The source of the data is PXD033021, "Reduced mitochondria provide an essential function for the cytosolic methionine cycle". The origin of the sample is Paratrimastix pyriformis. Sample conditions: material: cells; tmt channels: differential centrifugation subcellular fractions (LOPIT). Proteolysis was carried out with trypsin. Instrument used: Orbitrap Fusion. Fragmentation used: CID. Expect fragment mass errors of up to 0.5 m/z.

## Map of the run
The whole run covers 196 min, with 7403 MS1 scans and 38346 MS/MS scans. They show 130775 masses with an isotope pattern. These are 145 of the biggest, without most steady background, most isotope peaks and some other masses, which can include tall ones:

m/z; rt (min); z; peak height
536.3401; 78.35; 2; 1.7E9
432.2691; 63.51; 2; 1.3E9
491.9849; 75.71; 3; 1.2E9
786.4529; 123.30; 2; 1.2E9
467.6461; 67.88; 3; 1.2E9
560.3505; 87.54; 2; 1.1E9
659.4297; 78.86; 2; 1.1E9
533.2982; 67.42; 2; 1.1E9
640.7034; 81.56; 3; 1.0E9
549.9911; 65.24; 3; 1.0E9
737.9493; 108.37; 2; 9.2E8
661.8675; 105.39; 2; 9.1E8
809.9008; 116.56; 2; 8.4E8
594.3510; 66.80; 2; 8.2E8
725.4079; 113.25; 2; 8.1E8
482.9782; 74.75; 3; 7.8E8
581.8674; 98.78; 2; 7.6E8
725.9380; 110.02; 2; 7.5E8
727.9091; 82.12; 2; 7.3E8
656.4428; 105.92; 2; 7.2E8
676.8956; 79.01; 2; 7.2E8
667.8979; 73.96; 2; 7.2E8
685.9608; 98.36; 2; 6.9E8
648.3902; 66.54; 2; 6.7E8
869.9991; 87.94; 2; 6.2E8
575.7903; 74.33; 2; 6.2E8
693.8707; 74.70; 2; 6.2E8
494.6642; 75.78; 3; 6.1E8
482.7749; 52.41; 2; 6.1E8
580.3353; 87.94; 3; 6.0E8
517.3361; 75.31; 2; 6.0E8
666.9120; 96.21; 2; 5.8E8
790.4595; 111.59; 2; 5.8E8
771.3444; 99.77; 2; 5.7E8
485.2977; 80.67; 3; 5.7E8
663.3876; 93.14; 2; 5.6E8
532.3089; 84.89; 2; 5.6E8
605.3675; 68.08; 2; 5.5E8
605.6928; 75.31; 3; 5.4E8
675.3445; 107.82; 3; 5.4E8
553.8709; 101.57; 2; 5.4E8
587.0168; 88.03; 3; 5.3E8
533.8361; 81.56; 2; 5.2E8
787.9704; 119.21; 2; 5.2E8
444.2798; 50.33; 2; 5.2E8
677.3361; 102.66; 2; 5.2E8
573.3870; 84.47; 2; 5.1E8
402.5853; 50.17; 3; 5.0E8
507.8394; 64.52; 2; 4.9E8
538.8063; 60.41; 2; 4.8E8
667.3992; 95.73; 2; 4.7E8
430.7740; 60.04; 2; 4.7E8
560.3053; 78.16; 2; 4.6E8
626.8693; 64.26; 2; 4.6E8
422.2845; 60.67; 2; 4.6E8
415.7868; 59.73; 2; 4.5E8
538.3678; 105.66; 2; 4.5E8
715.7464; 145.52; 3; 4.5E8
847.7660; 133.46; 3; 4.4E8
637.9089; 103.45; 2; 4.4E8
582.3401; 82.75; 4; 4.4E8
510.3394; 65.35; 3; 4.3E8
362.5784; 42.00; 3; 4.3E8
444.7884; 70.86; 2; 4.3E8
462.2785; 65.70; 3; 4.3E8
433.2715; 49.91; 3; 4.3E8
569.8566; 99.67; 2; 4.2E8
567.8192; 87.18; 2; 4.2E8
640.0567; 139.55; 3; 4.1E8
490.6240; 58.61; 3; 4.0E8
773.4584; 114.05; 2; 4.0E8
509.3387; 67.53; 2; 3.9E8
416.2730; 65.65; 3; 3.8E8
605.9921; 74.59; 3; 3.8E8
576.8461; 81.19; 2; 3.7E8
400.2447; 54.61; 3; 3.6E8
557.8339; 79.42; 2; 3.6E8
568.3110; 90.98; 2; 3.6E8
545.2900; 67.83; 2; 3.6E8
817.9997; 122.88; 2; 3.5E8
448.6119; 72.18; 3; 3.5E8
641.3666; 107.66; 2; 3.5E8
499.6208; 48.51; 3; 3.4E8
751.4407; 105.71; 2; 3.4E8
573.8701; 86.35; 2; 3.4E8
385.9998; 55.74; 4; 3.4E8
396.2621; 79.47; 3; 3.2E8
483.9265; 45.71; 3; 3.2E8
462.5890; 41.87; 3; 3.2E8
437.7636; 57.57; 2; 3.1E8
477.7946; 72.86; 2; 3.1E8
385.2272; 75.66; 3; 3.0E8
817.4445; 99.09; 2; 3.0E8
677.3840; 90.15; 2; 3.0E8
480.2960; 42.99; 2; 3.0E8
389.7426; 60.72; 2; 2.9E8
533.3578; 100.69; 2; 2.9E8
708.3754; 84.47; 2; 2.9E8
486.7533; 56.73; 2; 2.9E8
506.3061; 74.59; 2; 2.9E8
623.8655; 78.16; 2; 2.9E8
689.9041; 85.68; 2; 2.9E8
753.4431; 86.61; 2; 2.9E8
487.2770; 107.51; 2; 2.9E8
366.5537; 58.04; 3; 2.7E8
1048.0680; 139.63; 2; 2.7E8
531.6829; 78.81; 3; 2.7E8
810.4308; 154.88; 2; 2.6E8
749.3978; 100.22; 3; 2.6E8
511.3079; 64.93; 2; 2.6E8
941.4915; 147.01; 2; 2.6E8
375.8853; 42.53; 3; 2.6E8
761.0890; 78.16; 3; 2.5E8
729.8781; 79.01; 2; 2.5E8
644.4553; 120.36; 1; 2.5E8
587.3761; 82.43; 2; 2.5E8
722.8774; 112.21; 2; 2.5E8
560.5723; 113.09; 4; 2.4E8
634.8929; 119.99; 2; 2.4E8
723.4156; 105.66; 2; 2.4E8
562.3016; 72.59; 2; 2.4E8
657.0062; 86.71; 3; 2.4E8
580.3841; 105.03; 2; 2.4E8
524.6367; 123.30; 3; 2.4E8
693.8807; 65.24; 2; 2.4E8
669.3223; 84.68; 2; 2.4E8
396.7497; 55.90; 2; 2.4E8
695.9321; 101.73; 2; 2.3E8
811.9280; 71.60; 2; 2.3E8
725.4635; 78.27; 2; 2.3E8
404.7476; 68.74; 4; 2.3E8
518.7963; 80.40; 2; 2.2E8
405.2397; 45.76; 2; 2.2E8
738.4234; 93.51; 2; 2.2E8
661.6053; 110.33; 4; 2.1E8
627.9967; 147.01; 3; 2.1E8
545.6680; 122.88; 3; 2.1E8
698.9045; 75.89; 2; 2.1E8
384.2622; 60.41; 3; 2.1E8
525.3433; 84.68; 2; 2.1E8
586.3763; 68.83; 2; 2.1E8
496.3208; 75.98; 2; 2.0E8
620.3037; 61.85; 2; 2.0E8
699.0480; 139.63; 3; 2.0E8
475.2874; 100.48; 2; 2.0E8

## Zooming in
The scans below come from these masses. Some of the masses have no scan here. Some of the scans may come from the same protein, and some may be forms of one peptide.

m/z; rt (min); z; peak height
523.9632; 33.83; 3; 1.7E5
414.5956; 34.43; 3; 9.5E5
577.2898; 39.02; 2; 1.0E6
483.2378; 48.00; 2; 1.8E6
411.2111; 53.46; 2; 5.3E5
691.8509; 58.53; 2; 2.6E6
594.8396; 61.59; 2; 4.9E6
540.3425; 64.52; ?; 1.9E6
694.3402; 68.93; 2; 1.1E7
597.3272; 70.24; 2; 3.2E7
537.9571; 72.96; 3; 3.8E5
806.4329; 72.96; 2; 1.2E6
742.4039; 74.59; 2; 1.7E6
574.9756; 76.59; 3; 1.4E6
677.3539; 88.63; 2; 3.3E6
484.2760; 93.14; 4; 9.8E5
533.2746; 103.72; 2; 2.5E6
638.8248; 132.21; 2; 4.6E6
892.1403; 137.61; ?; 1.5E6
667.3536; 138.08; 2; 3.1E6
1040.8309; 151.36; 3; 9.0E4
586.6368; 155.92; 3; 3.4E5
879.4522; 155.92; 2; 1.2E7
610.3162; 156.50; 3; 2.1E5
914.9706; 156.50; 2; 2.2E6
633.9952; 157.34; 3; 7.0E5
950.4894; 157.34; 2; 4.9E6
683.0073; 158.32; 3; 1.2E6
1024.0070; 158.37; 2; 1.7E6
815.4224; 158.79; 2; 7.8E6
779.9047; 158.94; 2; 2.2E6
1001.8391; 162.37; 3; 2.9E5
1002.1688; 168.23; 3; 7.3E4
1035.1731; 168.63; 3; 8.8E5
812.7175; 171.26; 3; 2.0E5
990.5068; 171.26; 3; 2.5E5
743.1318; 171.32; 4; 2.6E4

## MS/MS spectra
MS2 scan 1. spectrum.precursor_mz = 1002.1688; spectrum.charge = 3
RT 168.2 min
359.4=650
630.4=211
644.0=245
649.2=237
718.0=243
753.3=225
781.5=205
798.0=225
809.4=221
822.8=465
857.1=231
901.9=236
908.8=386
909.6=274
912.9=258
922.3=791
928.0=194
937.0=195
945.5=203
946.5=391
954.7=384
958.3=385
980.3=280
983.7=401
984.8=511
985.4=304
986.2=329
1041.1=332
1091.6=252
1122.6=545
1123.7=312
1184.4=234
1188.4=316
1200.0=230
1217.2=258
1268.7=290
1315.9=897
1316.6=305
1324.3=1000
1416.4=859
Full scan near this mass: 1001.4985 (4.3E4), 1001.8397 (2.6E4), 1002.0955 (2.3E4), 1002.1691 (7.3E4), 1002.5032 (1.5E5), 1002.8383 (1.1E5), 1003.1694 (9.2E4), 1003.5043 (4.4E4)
Best candidate: (+229.16)-GFGYVSFQTVEQAQAAMQAMN(+0.98)GVAIR
Match probability: 55%
Runners-up: something else (45%)
What each peak is: 359.4: y3, 630.4: y6, 1091.6: y10, 945.5: y18(2+), 1315.9: b10, 822.8: b13(2+), 922.3: b15(2+), 1122.6: b19(2+), 1188.4: b20(2+)

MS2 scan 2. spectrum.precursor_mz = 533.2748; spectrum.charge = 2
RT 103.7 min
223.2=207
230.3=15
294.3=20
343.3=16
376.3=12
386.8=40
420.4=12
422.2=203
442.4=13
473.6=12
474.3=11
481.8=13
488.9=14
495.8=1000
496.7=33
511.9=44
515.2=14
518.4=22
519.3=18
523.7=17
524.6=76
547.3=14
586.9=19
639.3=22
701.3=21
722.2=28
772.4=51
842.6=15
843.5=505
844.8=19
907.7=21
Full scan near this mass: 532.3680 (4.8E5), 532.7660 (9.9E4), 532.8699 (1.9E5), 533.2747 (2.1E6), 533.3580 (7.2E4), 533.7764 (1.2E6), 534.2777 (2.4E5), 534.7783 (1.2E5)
Best candidate: (+229.16)-EDLNAAFG
Match probability: 99%
What each peak is: 223.2: y2, 294.3: y3, 701.3: b4, 772.4: b5, 843.5: b6, 524.6: precursor-18(2+)

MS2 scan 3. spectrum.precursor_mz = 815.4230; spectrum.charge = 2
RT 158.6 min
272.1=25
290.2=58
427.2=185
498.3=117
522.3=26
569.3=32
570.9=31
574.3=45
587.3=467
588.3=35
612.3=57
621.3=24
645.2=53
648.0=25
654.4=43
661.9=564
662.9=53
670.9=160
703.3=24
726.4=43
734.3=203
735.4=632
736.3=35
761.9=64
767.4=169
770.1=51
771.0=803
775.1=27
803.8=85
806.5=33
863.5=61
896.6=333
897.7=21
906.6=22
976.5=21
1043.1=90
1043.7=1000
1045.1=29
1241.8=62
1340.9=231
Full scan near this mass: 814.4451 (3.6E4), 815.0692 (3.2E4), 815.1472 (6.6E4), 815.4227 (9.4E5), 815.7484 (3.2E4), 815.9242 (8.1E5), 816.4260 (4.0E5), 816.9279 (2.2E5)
Best candidate: (+229.16)-GFGYIEFPTVEAA
Match probability: 99%
What each peak is: 290.2: y3, 587.3: y6, 734.3: y7, 863.5: y8, 976.5: y9, 654.4: b4, 767.4: b5, 896.6: b6, 1043.7: b7, 1241.8: b9, 1340.9: b10, 272.1: y3-18, 569.3: y6-18, 806.5: precursor-18(2+), 588.3: y6 M+1, 897.7: b6 M+1

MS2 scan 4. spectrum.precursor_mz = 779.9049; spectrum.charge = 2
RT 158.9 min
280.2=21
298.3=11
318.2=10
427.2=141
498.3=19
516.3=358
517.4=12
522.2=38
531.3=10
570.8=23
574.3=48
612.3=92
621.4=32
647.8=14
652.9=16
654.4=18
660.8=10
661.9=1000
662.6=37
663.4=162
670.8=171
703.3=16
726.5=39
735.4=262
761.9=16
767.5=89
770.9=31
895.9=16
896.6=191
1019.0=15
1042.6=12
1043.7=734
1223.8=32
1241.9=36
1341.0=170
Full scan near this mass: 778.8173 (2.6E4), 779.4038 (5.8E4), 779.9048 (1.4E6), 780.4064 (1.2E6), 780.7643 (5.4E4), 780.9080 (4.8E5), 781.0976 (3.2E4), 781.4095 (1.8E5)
Relative to scan 3, this peptide measures about 71.04 Da lighter. Shared peaks include that scan's b5, b6, b7, b9 and b10. Shifted by that mass: scan 3's y6 to 516.3 (y5 here), y7 to 663.4 (y6 here).
Best candidate: (+229.16)-GFGYIEFPTVEA
Match probability: 99%
What each peak is: 318.2: y3, 516.3: y5, 663.4: y6, 767.5: b5, 896.6: b6, 1043.7: b7, 1241.9: b9, 1341.0: b10, 1223.8: b9-18, 770.9: precursor-18(2+), 517.4: y5 M+1

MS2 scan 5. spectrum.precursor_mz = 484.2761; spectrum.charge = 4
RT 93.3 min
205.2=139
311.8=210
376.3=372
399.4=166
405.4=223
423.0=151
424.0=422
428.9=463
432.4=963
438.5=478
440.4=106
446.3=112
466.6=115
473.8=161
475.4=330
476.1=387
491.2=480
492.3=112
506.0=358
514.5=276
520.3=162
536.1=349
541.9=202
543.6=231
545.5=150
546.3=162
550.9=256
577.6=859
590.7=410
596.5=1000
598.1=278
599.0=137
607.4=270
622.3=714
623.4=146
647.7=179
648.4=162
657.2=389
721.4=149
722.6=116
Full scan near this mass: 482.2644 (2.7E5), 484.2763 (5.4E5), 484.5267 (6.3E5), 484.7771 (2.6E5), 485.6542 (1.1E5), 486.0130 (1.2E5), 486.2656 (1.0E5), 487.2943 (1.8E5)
Best candidate: (+229.16)-FGTITDVHIVMDK(+229.16)
Match probability: 99%
What each peak is: 376.3: y1, 491.2: y2, 622.3: y3, 311.8: y3(2+), 721.4: y4, 536.1: y7(2+), 648.4: b4, 550.9: b8(2+), 607.4: b9(2+), 657.2: b10(2+), 541.9: b8-18(2+), 492.3: y2 M+1, 623.4: y3 M+1

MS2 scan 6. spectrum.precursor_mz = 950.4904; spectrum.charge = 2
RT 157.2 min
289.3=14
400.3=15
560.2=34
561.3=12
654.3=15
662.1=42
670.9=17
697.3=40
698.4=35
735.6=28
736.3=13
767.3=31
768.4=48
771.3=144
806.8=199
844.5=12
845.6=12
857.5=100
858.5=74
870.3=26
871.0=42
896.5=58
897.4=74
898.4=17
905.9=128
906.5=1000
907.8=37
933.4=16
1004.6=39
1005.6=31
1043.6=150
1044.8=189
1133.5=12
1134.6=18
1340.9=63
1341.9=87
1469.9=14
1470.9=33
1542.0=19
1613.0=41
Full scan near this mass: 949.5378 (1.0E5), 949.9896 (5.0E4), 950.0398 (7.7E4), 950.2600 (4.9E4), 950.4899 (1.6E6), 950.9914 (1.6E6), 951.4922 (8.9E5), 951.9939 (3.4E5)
Compared with scan 3, the neutral mass is about 270.13 Da heavier. Shared peaks include scan 3's b5, b6, b7 and b10. Shifted by that mass: scan 3's y3 to 560.2 (y6 here), y6 to 857.5 (y9 here), y7 to 1004.6 (y10 here).
Best candidate: (+229.16)-GFGYIEFPTVEAAQAA
Match probability: 90%
What each peak is: 560.2: y6, 857.5: y9, 1004.6: y10, 767.3: b5, 896.5: b6, 1043.6: b7, 1340.9: b10, 1469.9: b11, 561.3: y6 M+1, 1005.6: y10 M+1

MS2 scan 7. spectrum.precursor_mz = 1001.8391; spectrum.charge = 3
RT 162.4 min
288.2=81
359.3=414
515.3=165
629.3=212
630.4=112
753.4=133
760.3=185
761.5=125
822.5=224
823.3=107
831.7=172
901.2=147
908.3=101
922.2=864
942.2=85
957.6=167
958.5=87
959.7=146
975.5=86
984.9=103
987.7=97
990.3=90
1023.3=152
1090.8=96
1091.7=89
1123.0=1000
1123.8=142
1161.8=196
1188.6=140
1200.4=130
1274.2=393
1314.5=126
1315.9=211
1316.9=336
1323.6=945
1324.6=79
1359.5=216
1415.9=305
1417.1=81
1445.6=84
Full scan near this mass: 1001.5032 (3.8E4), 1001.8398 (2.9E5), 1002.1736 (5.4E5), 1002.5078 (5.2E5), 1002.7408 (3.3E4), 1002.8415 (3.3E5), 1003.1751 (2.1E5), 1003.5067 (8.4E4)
Best candidate: (+229.16)-GFGYVSFQTVEQAQAAMQAMNGVAIR
Match probability: 99%
What each peak is: 288.2: y2, 359.3: y3, 515.3: y5, 629.3: y6, 760.3: y7, 831.7: y8, 959.7: y9, 1090.8: y10, 1161.8: y11, 1359.5: y25(2+), 753.4: b5, 987.7: b7, 1315.9: b10, 922.2: b15(2+), 957.6: b16(2+), 1023.3: b17(2+), 1123.0: b19(2+), 1323.6: b23(2+), 822.5: b13(2+) or b6-18, 630.4: y6 M+1

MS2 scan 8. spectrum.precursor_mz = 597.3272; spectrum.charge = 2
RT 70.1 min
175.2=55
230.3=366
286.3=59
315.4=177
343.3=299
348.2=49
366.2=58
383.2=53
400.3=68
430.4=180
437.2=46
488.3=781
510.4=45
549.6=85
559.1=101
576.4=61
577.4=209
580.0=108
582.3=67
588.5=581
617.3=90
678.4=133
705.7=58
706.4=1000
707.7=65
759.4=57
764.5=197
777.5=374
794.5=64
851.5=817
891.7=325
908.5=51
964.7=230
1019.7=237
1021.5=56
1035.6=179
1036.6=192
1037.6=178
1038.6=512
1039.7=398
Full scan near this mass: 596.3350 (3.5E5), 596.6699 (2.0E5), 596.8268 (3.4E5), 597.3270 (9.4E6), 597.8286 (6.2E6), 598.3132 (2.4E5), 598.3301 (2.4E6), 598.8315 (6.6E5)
Best candidate: (+229.16)-LSFEANQR
Match probability: 99%
What each peak is: 175.2: y1, 488.3: y4, 617.3: y5, 764.5: y6, 851.5: y7, 343.3: b1, 430.4: b2, 577.4: b3, 706.4: b4, 777.5: b5, 891.7: b6, 1019.7: b7, 286.3: y2-17, 400.3: y3-17, 759.4: b5-18, 315.4: a1, 549.6: a3, 588.5: precursor-18(2+)

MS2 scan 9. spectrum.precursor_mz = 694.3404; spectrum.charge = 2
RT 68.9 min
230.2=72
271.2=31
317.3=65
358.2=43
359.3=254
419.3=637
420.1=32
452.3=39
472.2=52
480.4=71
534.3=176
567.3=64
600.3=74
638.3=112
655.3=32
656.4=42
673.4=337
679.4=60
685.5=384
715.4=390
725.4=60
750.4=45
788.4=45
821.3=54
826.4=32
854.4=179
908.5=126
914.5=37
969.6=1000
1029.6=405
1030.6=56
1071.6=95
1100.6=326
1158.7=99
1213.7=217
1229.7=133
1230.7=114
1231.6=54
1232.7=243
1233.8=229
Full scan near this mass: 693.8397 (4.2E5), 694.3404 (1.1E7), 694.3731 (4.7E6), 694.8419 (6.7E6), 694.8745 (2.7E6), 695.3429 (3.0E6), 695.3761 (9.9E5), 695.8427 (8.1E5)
Best candidate: (+229.16)-SYSASEDMIR
Match probability: 99%
What each peak is: 419.3: y3, 534.3: y4, 750.4: y6, 821.3: y7, 908.5: y8, 1071.6: y9, 317.3: b1, 480.4: b2, 567.3: b3, 638.3: b4, 725.4: b5, 854.4: b6, 969.6: b7, 1100.6: b8, 1213.7: b9, 271.2: y2-17, 452.3: a2, 685.5: precursor-18(2+), 420.1: y3 M+1

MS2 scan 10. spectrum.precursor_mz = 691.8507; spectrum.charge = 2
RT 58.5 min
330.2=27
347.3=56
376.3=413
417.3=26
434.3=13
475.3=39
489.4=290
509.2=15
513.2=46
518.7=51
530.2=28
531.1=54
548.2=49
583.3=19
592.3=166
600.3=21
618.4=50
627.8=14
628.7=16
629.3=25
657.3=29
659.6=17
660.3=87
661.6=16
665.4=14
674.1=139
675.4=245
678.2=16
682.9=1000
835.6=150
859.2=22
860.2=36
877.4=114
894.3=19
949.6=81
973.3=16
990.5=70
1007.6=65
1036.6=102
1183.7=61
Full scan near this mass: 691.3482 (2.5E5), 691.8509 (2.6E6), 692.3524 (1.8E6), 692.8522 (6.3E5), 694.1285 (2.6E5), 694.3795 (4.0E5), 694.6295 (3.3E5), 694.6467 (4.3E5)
Best candidate: QAFSNC(+57.02)GEIK(+229.16)
Match probability: 99%
What each peak is: 376.3: y1, 489.4: y2, 618.4: y3, 675.4: y4, 835.6: y5, 949.6: y6, 475.3: y6(2+), 1036.6: y7, 518.7: y7(2+), 1183.7: y8, 592.3: y8(2+), 347.3: b3, 434.3: b4, 548.2: b5, 1007.6: b9, 330.2: b3-17, 417.3: b4-17, 530.2: b5-18, 531.1: b5-17, 877.4: b8-17, 990.5: b9-17, 682.9: precursor-18(2+)

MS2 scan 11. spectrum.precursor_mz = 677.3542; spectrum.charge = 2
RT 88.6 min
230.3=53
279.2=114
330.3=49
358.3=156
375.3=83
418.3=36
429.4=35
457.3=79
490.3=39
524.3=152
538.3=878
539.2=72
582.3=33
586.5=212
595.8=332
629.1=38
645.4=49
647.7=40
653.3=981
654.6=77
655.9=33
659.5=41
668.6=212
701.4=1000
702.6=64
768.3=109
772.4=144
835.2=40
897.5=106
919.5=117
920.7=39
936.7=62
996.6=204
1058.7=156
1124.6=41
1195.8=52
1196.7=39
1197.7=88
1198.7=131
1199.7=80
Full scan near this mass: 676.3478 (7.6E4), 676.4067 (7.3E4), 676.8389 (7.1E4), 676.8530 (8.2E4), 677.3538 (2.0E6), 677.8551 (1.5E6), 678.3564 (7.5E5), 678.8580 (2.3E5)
Best candidate: (+229.16)-QVEDAFRPY
Match probability: 99%
What each peak is: 279.2: y2, 582.3: y4, 653.3: y5, 768.3: y6, 897.5: y7, 996.6: y8, 358.3: b1, 457.3: b2, 586.5: b3, 701.4: b4, 772.4: b5, 919.5: b6, 538.3: b7(2+), 418.3: y3-17, 1058.7: b7-17, 330.3: a1, 429.4: a2, 668.6: precursor-18(2+)

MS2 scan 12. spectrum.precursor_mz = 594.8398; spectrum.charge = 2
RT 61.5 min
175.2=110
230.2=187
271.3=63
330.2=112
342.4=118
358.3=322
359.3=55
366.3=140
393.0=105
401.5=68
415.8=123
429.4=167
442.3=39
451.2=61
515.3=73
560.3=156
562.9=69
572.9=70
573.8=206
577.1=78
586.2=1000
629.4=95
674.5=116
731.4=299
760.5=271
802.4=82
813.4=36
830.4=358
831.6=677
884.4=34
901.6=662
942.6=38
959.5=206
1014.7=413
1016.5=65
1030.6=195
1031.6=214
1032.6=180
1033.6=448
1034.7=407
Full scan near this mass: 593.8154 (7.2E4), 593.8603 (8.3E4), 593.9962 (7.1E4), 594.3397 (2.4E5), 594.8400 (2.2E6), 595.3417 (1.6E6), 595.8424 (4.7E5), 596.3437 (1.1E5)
Compared with scan 7, the neutral mass is about 1814.83 Da lighter. Recurring here: that scan's y3, y5, y6, y7 and y8.
Best candidate: (+229.16)-QAMNGVAIR
Match probability: 99%
What each peak is: 175.2: y1, 359.3: y3, 515.3: y5, 629.4: y6, 760.5: y7, 831.6: y8, 358.3: b1, 429.4: b2, 560.3: b3, 674.5: b4, 731.4: b5, 830.4: b6, 901.6: b7, 1014.7: b8, 271.3: y2-17, 813.4: b6-17, 884.4: b7-17, 330.2: a1, 401.5: a2, 586.2: precursor-18(2+)

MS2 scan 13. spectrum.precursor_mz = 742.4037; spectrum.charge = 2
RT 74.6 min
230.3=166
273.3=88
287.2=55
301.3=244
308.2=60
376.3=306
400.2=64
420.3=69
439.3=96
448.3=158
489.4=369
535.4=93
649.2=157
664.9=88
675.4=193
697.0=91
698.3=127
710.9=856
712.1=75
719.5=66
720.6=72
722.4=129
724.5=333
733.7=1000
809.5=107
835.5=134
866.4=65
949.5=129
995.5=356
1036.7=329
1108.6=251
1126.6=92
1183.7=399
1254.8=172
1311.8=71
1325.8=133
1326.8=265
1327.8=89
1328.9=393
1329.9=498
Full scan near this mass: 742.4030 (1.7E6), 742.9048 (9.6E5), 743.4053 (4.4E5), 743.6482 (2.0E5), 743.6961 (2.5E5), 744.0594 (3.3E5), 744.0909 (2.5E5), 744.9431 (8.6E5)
Relative to scan 10, the neutral mass is about 101.11 Da heavier. The peaks in common include that scan's y1, y2, y4, y5, y6, y7 and y8. Moved by the same mass: scan 10's b3 to 448.3 (b2 here), b4 to 535.4 (b3 here), b9 to 1108.6 (b8 here).
Best candidate: (+229.16)-AFSNC(+57.02)GEIK(+229.16)
Match probability: 99%
What each peak is: 376.3: y1, 489.4: y2, 675.4: y4, 835.5: y5, 949.5: y6, 1036.7: y7, 1183.7: y8, 301.3: b1, 448.3: b2, 535.4: b3, 809.5: b5, 866.4: b6, 995.5: b7, 1108.6: b8, 273.3: a1, 420.3: a2, 733.7: precursor-18(2+)

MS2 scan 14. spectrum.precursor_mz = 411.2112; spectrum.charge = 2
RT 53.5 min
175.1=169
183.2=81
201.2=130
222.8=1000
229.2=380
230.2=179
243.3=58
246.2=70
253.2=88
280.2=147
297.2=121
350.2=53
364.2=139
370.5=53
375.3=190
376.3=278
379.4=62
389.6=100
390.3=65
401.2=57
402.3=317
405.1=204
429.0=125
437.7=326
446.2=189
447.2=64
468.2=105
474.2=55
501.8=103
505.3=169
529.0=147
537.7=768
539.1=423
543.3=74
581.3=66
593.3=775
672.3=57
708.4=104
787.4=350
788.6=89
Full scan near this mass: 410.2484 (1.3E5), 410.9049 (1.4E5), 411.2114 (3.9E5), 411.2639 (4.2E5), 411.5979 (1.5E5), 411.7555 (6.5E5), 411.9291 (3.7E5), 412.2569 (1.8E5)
Best candidate: LDFAEAR
Match probability: 99%
What each peak is: 175.1: y1, 246.2: y2, 375.3: y3, 446.2: y4, 593.3: y5, 297.2: y5(2+), 708.4: y6, 229.2: b2, 376.3: b3, 201.2: a2, 402.3: precursor-18(2+)

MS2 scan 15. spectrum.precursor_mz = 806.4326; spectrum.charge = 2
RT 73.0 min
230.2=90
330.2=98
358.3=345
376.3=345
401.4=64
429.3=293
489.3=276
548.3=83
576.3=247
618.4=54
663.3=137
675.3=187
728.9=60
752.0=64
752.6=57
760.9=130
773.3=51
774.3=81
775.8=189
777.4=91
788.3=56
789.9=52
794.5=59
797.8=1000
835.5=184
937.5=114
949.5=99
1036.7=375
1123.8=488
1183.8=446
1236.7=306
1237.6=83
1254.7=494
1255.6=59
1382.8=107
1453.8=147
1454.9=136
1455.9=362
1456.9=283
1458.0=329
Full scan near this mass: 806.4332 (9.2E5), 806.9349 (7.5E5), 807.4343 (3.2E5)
Compared with scan 10, the neutral mass is about 229.16 Da heavier. Recurring here: that scan's y1, y2, y3, y4, y5, y6, y7 and y8. Moved by the same mass: that scan's b3 to 576.3, b4 to 663.3, b5 to 777.4, b9 to 1236.7.
Best candidate: (+229.16)-QAFSNC(+57.02)GEIK(+229.16)
Match probability: 99%
What each peak is: 376.3: y1, 489.3: y2, 618.4: y3, 675.3: y4, 835.5: y5, 949.5: y6, 1036.7: y7, 1183.8: y8, 1254.7: y9, 358.3: b1, 429.3: b2, 576.3: b3, 663.3: b4, 777.4: b5, 937.5: b6, 1123.8: b8, 1236.7: b9, 330.2: a1, 401.4: a2, 548.3: a3, 797.8: precursor-18(2+), 1237.6: b9 M+1, 1255.6: y9 M+1

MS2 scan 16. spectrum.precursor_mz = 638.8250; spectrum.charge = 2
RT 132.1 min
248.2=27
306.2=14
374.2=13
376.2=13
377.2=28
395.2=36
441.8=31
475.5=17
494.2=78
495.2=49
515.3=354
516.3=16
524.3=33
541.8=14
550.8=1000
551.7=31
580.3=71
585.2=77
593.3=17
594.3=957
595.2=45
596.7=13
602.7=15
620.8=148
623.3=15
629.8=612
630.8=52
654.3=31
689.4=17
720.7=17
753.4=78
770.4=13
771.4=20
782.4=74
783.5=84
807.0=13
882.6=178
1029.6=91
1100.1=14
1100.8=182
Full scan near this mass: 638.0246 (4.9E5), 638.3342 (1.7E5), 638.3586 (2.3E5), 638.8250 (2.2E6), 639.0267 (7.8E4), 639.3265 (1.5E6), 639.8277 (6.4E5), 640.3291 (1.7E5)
Best candidate: (+229.16)-GFGYVEFASA
Match probability: 99%
What each peak is: 248.2: y3, 395.2: y4, 524.3: y5, 654.3: b4, 753.4: b5, 882.6: b6, 1029.6: b7, 1100.8: b8, 377.2: y4-18, 629.8: precursor-18(2+)

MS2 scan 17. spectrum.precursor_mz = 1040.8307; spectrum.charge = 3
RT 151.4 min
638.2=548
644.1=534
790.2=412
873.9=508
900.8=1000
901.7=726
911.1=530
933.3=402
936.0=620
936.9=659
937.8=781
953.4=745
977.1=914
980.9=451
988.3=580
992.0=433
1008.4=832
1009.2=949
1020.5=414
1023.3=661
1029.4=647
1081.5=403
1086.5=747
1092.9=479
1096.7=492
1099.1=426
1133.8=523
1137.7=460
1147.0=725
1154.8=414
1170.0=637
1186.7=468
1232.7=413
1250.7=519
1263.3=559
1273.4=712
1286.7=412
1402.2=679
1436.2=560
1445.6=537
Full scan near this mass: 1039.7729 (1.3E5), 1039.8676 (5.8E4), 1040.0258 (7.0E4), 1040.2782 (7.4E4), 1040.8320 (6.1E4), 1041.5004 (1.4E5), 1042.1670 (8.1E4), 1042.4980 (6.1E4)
Best candidate: (+229.16)-GFAYAEFATVEDAQAALQAM(+15.99)N(+0.98)GADISGR
Match probability: 50%
Runners-up: something else (50%)
What each peak is: 790.2: y8, 1008.4: y10, 1086.5: b8, 1286.7: b10, 900.8: b15(2+), 936.9: b16(2+), 1092.9: b19(2+), 1445.6: b26(2+)

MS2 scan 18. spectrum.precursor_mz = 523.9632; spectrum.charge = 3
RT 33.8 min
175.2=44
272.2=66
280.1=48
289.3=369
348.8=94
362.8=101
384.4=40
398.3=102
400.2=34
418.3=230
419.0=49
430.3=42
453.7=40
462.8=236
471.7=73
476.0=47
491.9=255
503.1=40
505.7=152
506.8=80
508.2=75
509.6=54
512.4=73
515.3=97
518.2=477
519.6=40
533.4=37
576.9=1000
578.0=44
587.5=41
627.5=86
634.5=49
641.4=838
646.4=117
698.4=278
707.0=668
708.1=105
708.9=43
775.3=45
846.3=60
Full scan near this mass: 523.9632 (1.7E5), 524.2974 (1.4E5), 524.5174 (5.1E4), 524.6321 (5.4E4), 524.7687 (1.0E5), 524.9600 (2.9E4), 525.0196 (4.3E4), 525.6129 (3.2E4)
Best candidate: (+229.16)-K(+229.16)HAEIDENR
Match probability: 99%
What each peak is: 175.2: y1, 289.3: y2, 418.3: y3, 533.4: y4, 646.4: y5, 775.3: y6, 846.3: y7, 587.5: b1, 362.8: b2(2+), 398.3: b3(2+), 462.8: b4(2+), 519.6: b5(2+), 576.9: b6(2+), 641.4: b7(2+), 698.4: b8(2+), 272.2: y2-17, 400.2: y3-18, 515.3: y4-18, 518.2: precursor-18(3+)

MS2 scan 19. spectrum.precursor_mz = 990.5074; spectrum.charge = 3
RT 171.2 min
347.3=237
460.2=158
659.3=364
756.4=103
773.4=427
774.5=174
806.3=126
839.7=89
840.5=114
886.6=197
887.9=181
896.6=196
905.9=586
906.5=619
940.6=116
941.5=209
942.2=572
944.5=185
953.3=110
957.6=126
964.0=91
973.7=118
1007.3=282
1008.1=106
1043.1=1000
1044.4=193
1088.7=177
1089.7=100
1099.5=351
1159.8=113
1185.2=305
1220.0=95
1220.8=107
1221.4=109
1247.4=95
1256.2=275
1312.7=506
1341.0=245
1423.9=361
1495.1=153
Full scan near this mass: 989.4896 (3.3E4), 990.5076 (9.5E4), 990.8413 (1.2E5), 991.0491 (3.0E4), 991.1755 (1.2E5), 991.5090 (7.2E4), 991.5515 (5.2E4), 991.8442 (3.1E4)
Best candidate: (+229.16)-GFGYIEFPTVEAAQAAMALNGAAIDGR
Match probability: 90%
What each peak is: 347.3: y3, 460.2: y4, 659.3: y7, 773.4: y8, 886.6: y9, 957.6: y10, 1088.7: y11, 1159.8: y12, 964.0: y20(2+), 896.6: b6, 1341.0: b10, 905.9: b15(2+), 941.5: b16(2+), 1007.3: b17(2+), 1099.5: b19(2+), 756.4: y8-17, 940.6: y10-17, 774.5: y8 M+1, 1089.7: y11 M+1

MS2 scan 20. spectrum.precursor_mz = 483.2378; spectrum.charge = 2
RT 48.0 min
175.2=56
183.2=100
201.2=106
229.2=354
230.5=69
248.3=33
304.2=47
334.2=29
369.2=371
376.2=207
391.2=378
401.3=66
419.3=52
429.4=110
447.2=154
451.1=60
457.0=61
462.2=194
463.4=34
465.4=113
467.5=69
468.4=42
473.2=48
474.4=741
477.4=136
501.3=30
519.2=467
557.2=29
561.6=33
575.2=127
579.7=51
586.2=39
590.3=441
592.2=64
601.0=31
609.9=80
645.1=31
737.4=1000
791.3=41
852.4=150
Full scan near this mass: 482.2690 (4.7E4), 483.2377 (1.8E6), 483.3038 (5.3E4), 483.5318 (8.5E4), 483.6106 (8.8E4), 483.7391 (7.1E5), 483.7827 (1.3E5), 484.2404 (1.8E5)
Best candidate: LDFAQSER
Match probability: 99%
What each peak is: 175.2: y1, 304.2: y2, 391.2: y3, 519.2: y4, 590.3: y5, 737.4: y6, 369.2: y6(2+), 852.4: y7, 229.2: b2, 376.2: b3, 447.2: b4, 575.2: b5, 791.3: b7, 501.3: y4-18, 201.2: a2, 419.3: a4, 474.4: precursor-18(2+)

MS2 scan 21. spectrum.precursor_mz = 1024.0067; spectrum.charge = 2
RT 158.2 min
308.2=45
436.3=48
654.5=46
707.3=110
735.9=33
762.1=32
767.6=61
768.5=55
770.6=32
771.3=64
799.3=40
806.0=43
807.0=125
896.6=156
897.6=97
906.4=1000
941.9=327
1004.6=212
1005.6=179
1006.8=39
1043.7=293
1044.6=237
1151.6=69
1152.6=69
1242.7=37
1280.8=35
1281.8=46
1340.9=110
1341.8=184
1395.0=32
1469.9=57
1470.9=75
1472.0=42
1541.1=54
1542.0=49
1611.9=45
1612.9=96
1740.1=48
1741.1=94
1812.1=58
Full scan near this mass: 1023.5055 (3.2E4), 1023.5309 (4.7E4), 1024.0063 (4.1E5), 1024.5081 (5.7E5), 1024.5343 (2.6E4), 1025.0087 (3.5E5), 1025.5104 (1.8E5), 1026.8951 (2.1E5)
Relative to scan 6, this peptide measures about 147.03 Da heavier. Recurring here: scan 6's b5, b6, b7, b10 and b11. Moved by the same mass: that scan's y6 to 707.3 (y7 here), y9 to 1004.6 (y10 here), y10 to 1151.6 (y11 here).
Best candidate: (+229.16)-GFGYIEFPTVEAAQAAM(+15.99)
Match probability: 99%
What each peak is: 308.2: y3, 436.3: y4, 707.3: y7, 1004.6: y10, 1151.6: y11, 1280.8: y12, 654.5: b4, 767.6: b5, 896.6: b6, 1043.7: b7, 1340.9: b10, 1469.9: b11, 1611.9: b13, 1740.1: b14, 897.6: b6 M+1, 1044.6: b7 M+1

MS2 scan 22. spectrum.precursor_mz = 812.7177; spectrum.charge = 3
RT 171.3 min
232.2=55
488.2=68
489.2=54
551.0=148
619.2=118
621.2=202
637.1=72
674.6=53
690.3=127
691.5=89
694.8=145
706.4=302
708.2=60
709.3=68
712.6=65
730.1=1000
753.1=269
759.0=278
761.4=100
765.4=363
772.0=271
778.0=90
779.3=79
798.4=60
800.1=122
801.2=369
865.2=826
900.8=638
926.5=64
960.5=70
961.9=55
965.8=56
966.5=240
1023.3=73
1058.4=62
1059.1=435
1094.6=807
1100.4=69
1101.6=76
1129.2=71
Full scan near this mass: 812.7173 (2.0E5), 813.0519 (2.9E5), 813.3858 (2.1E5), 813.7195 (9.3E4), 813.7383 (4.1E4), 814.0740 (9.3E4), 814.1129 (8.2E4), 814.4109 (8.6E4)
Best candidate: (+229.16)-GFGYVEFASAEAAQAAMNAASGS
Match probability: 60%
Runners-up: something else (40%)
What each peak is: 637.1: y7, 708.2: y8, 753.1: b5, 1100.4: b8, 551.0: b8(2+), 694.8: b11(2+), 730.1: b12(2+), 765.4: b13(2+), 865.2: b15(2+), 900.8: b16(2+), 965.8: b17(2+), 1058.4: b19(2+), 488.2: y6-18, 619.2: y7-18, 690.3: y8-18, 761.4: y9-18

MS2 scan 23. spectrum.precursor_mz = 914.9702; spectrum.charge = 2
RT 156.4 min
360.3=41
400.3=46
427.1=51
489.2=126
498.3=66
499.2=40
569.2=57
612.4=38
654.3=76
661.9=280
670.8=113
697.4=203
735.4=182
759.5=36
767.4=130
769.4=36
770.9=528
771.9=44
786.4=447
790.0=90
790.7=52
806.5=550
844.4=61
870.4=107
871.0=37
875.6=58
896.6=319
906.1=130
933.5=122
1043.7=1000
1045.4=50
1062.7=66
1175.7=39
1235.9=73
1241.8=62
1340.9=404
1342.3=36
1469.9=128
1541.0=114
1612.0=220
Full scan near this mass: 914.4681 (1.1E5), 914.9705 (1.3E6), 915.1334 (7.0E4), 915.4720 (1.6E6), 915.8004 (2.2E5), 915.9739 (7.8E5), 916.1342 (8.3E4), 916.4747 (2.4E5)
Against scan 6, this peptide measures about 71.04 Da lighter. The peaks in common include that scan's b5, b6, b7, b10 and b11. Shifted by that mass: that scan's y6 to 489.2 (y5 here), y9 to 786.4 (y8 here), y10 to 933.5 (y9 here).
Best candidate: (+229.16)-GFGYIEFPTVEAAQA
Match probability: 99%
What each peak is: 360.3: y4, 489.2: y5, 786.4: y8, 933.5: y9, 1062.7: y10, 1175.7: y11, 767.4: b5, 896.6: b6, 1043.7: b7, 1241.8: b9, 1340.9: b10, 1469.9: b11, 1541.0: b12, 1612.0: b13, 906.1: precursor-18(2+)

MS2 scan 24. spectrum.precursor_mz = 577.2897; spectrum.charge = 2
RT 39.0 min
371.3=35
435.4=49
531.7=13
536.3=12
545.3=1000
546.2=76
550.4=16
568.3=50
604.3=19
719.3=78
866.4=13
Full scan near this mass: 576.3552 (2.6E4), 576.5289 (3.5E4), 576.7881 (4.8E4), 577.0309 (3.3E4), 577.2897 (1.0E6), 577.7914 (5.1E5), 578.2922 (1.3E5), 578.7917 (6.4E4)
Best candidate: (+229.16)-SASEDM(+15.99)IR
Match probability: 85%
Runners-up: something else (15%)
What each peak is: 435.4: y3, 604.3: b4, 719.3: b5, 866.4: b6, 371.3: b2-17, 568.3: precursor-18(2+)

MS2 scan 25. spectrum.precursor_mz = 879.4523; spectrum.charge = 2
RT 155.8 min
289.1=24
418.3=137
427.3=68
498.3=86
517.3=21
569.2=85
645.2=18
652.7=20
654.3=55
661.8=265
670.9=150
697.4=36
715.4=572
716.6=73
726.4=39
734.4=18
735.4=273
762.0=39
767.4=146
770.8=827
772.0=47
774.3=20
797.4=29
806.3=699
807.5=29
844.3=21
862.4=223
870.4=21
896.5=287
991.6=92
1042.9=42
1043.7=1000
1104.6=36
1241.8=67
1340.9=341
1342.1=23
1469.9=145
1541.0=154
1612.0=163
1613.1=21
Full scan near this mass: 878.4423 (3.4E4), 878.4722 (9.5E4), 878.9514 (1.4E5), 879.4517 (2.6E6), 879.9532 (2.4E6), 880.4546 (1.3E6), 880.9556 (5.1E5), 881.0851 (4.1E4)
Compared with scan 23, this peptide measures about 71.04 Da lighter. The peaks in common include scan 23's b5, b6, b7, b9, b10, b11, b12 and b13. Shifted by that mass: scan 23's y4 to 289.1 (y3 here), y5 to 418.3 (y4 here), y8 to 715.4 (y7 here), y9 to 862.4 (y8 here), y10 to 991.6 (y9 here).
Best candidate: (+229.16)-GFGYIEFPTVEAAQ
Match probability: 99%
What each peak is: 289.1: y3, 418.3: y4, 517.3: y5, 715.4: y7, 862.4: y8, 991.6: y9, 1104.6: y10, 654.3: b4, 767.4: b5, 896.5: b6, 1043.7: b7, 1241.8: b9, 1340.9: b10, 1469.9: b11, 1541.0: b12, 1612.0: b13, 697.4: y7-18, 870.4: precursor-18(2+), 716.6: y7 M+1, 1342.1: b10 M+1, 1613.1: b13 M+1

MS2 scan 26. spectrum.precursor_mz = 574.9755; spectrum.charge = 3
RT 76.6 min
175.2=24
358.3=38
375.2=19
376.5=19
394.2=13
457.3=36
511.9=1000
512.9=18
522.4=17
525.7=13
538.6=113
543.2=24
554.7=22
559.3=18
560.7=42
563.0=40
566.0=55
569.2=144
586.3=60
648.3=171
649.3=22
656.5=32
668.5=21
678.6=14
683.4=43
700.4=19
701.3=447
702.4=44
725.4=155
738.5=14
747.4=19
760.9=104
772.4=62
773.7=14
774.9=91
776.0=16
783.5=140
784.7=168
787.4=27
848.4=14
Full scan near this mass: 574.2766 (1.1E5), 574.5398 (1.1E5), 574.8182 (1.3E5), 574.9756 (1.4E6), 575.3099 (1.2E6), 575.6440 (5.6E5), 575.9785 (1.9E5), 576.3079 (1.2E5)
Relative to scan 11, the neutral mass is about 369.21 Da heavier. Shared peaks include that scan's b1, b2, b3, b4, b5 and b7(2+). Shifted by that mass: that scan's y2 to 648.3 (y5 here).
Best candidate: (+229.16)-QVEDAFRPYNVR
Match probability: 99%
What each peak is: 175.2: y1, 648.3: y5, 511.9: y8(2+), 358.3: b1, 457.3: b2, 586.3: b3, 701.3: b4, 772.4: b5, 538.6: b7(2+), 668.5: b9(2+), 725.4: b10(2+), 774.9: b11(2+), 649.3: y5 M+1, 702.4: b4 M+1

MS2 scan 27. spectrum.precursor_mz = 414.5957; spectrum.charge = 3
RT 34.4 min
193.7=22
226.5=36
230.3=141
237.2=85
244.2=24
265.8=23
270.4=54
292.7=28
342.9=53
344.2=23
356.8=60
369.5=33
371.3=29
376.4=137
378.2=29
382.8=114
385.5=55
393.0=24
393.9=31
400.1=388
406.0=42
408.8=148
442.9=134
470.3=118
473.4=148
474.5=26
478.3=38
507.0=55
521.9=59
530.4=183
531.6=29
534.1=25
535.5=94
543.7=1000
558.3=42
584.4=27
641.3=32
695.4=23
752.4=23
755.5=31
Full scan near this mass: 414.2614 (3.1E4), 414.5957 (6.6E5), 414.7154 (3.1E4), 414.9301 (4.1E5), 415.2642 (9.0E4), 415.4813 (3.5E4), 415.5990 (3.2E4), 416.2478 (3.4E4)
Best candidate: (+229.16)-RTPQGPK(+229.16)
Match probability: 99%
What each peak is: 376.4: y1, 473.4: y2, 237.2: y2(2+), 530.4: y3, 755.5: y5, 584.4: b3, 356.8: b4(2+), 385.5: b5(2+), 470.3: b2-17, 408.8: precursor-18(3+), 474.5: y2 M+1

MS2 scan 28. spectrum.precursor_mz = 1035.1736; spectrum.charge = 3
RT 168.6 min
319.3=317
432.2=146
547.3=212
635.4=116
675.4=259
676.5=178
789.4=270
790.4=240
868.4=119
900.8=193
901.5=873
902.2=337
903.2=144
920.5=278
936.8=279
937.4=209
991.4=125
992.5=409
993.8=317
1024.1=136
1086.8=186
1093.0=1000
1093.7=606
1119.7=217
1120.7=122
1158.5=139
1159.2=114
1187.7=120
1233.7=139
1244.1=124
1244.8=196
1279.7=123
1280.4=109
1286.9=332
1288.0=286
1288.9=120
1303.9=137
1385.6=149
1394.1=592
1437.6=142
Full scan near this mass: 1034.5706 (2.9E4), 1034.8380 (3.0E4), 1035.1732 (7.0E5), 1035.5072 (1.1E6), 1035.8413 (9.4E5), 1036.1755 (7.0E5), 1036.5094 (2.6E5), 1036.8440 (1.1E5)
Best candidate: (+229.16)-GFAYAEFATVEDAQAALQAMNGADISGR
Match probability: 90%
What each peak is: 319.3: y3, 432.2: y4, 547.3: y5, 675.4: y7, 789.4: y8, 920.5: y9, 991.4: y10, 1119.7: y11, 1303.9: y13, 868.4: b6, 1086.8: b8, 1187.7: b9, 1286.9: b10, 936.8: b16(2+), 1093.0: b19(2+), 1158.5: b20(2+), 1244.1: b22(2+), 1120.7: y11 M+1, 1288.0: b10 M+1

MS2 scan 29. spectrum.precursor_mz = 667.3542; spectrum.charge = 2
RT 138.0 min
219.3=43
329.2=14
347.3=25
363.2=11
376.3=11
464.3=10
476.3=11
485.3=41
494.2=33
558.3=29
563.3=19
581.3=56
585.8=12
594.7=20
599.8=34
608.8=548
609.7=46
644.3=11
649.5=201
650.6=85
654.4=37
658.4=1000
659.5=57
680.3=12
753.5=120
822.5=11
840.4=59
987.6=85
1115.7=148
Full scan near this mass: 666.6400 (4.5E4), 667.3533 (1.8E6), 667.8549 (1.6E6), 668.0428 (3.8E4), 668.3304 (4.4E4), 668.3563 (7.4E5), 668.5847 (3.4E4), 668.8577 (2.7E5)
Best candidate: (+229.16)-GFGYVSFQTV
Match probability: 99%
What each peak is: 219.3: y2, 347.3: y3, 494.2: y4, 581.3: y5, 654.4: b4, 753.5: b5, 840.4: b6, 987.6: b7, 1115.7: b8, 563.3: y5-18, 822.5: b6-18, 658.4: precursor-18(2+)

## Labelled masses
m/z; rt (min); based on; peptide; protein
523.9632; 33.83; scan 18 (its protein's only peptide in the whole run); (+229.16)-K(+229.16)HAEIDENR; Uncharacterized protein (A0ABQ8UTN6) (rests on one peptide)
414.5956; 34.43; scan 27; (+229.16)-RTPQGPK(+229.16); Nucleolin S homeolog (A0ABQ8UBH7)
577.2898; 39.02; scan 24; (+229.16)-SASEDM(+15.99)IR; Nucleolin S homeolog (A0ABQ8UBH7)
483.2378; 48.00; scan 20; LDFAQSER; Nucleolin S homeolog (A0ABQ8UBH7)
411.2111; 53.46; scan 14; LDFAEAR; Nucleolin S homeolog (A0ABQ8UBH7)
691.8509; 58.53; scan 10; QAFSNC(+57.02)GEIK(+229.16); Nucleolin S homeolog (A0ABQ8UBH7)
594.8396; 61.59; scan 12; (+229.16)-QAMNGVAIR; Nucleolin S homeolog (A0ABQ8UBH7)
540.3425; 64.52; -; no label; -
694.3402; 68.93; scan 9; (+229.16)-SYSASEDMIR; Nucleolin S homeolog (A0ABQ8UBH7)
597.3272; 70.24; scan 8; (+229.16)-LSFEANQR; Nucleolin S homeolog (A0ABQ8UBH7)
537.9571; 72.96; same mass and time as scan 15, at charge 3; (+229.16)-QAFSNC(+57.02)GEIK(+229.16); Nucleolin S homeolog (A0ABQ8UBH7)
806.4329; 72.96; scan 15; (+229.16)-QAFSNC(+57.02)GEIK(+229.16); Nucleolin S homeolog (A0ABQ8UBH7)
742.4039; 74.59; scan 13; (+229.16)-AFSNC(+57.02)GEIK(+229.16); Nucleolin S homeolog (A0ABQ8UBH7)
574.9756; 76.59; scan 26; (+229.16)-QVEDAFRPYNVR; Nucleolin S homeolog (A0ABQ8UBH7)
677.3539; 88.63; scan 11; (+229.16)-QVEDAFRPY; Nucleolin S homeolog (A0ABQ8UBH7)
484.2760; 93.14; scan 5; (+229.16)-FGTITDVHIVMDK(+229.16); Nucleolin S homeolog (A0ABQ8UBH7)
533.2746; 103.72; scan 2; (+229.16)-EDLNAAFG; Nucleolin S homeolog (A0ABQ8UBH7)
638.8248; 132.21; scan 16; (+229.16)-GFGYVEFASA; Nucleolin S homeolog (A0ABQ8UBH7)
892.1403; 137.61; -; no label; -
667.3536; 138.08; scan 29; (+229.16)-GFGYVSFQTV; Nucleolin S homeolog (A0ABQ8UBH7)
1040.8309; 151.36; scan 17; (+229.16)-GFAYAEFATVEDAQAALQAM(+15.99)N(+0.98)GADISGR (uncertain); Nucleolin S homeolog (A0ABQ8UBH7), if the peptide is right
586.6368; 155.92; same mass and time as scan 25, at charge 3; (+229.16)-GFGYIEFPTVEAAQ; Nucleolin S homeolog (A0ABQ8UBH7)
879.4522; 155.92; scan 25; (+229.16)-GFGYIEFPTVEAAQ; Nucleolin S homeolog (A0ABQ8UBH7)
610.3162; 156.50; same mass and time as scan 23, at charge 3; (+229.16)-GFGYIEFPTVEAAQA; Nucleolin S homeolog (A0ABQ8UBH7)
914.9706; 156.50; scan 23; (+229.16)-GFGYIEFPTVEAAQA; Nucleolin S homeolog (A0ABQ8UBH7)
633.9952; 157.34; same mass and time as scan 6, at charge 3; (+229.16)-GFGYIEFPTVEAAQAA; Nucleolin S homeolog (A0ABQ8UBH7)
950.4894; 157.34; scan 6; (+229.16)-GFGYIEFPTVEAAQAA; Nucleolin S homeolog (A0ABQ8UBH7)
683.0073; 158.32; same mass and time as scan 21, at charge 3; (+229.16)-GFGYIEFPTVEAAQAAM(+15.99); Nucleolin S homeolog (A0ABQ8UBH7)
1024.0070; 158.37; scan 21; (+229.16)-GFGYIEFPTVEAAQAAM(+15.99); Nucleolin S homeolog (A0ABQ8UBH7)
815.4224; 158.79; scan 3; (+229.16)-GFGYIEFPTVEAA; Nucleolin S homeolog (A0ABQ8UBH7)
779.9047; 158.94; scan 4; (+229.16)-GFGYIEFPTVEA; Nucleolin S homeolog (A0ABQ8UBH7)
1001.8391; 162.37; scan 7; (+229.16)-GFGYVSFQTVEQAQAAMQAMNGVAIR; Nucleolin S homeolog (A0ABQ8UBH7)
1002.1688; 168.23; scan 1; (+229.16)-GFGYVSFQTVEQAQAAMQAMN(+0.98)GVAIR (uncertain); Nucleolin S homeolog (A0ABQ8UBH7), if the peptide is right
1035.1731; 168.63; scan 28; (+229.16)-GFAYAEFATVEDAQAALQAMNGADISGR; Nucleolin S homeolog (A0ABQ8UBH7)
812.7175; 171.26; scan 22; (+229.16)-GFGYVEFASAEAAQAAMNAASGS (uncertain); Nucleolin S homeolog (A0ABQ8UBH7), if the peptide is right
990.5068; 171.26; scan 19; (+229.16)-GFGYIEFPTVEAAQAAMALNGAAIDGR; Nucleolin S homeolog (A0ABQ8UBH7)
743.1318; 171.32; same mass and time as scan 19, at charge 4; (+229.16)-GFGYIEFPTVEAAQAAMALNGAAIDGR; Nucleolin S homeolog (A0ABQ8UBH7)

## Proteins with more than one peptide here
- Scans 2, 3, 4, 5, 6, 7, 8, 9, 10, 11, 12, 13, 14, 15, 16, 19, 20, 21, 23, 24, 25, 26, 27, 28 and 29: 24 peptides of Nucleolin S homeolog (PAPYR_8034, A0ABQ8UBH7). These scans cover residues 209-218, 269-288, 303-330, 334-341, 347-353, 366-385, 399-425, 429-435, 470-477, 479-491 and 498-523 of its 562 residues. Scans 1, 17 and 22 may belong here too.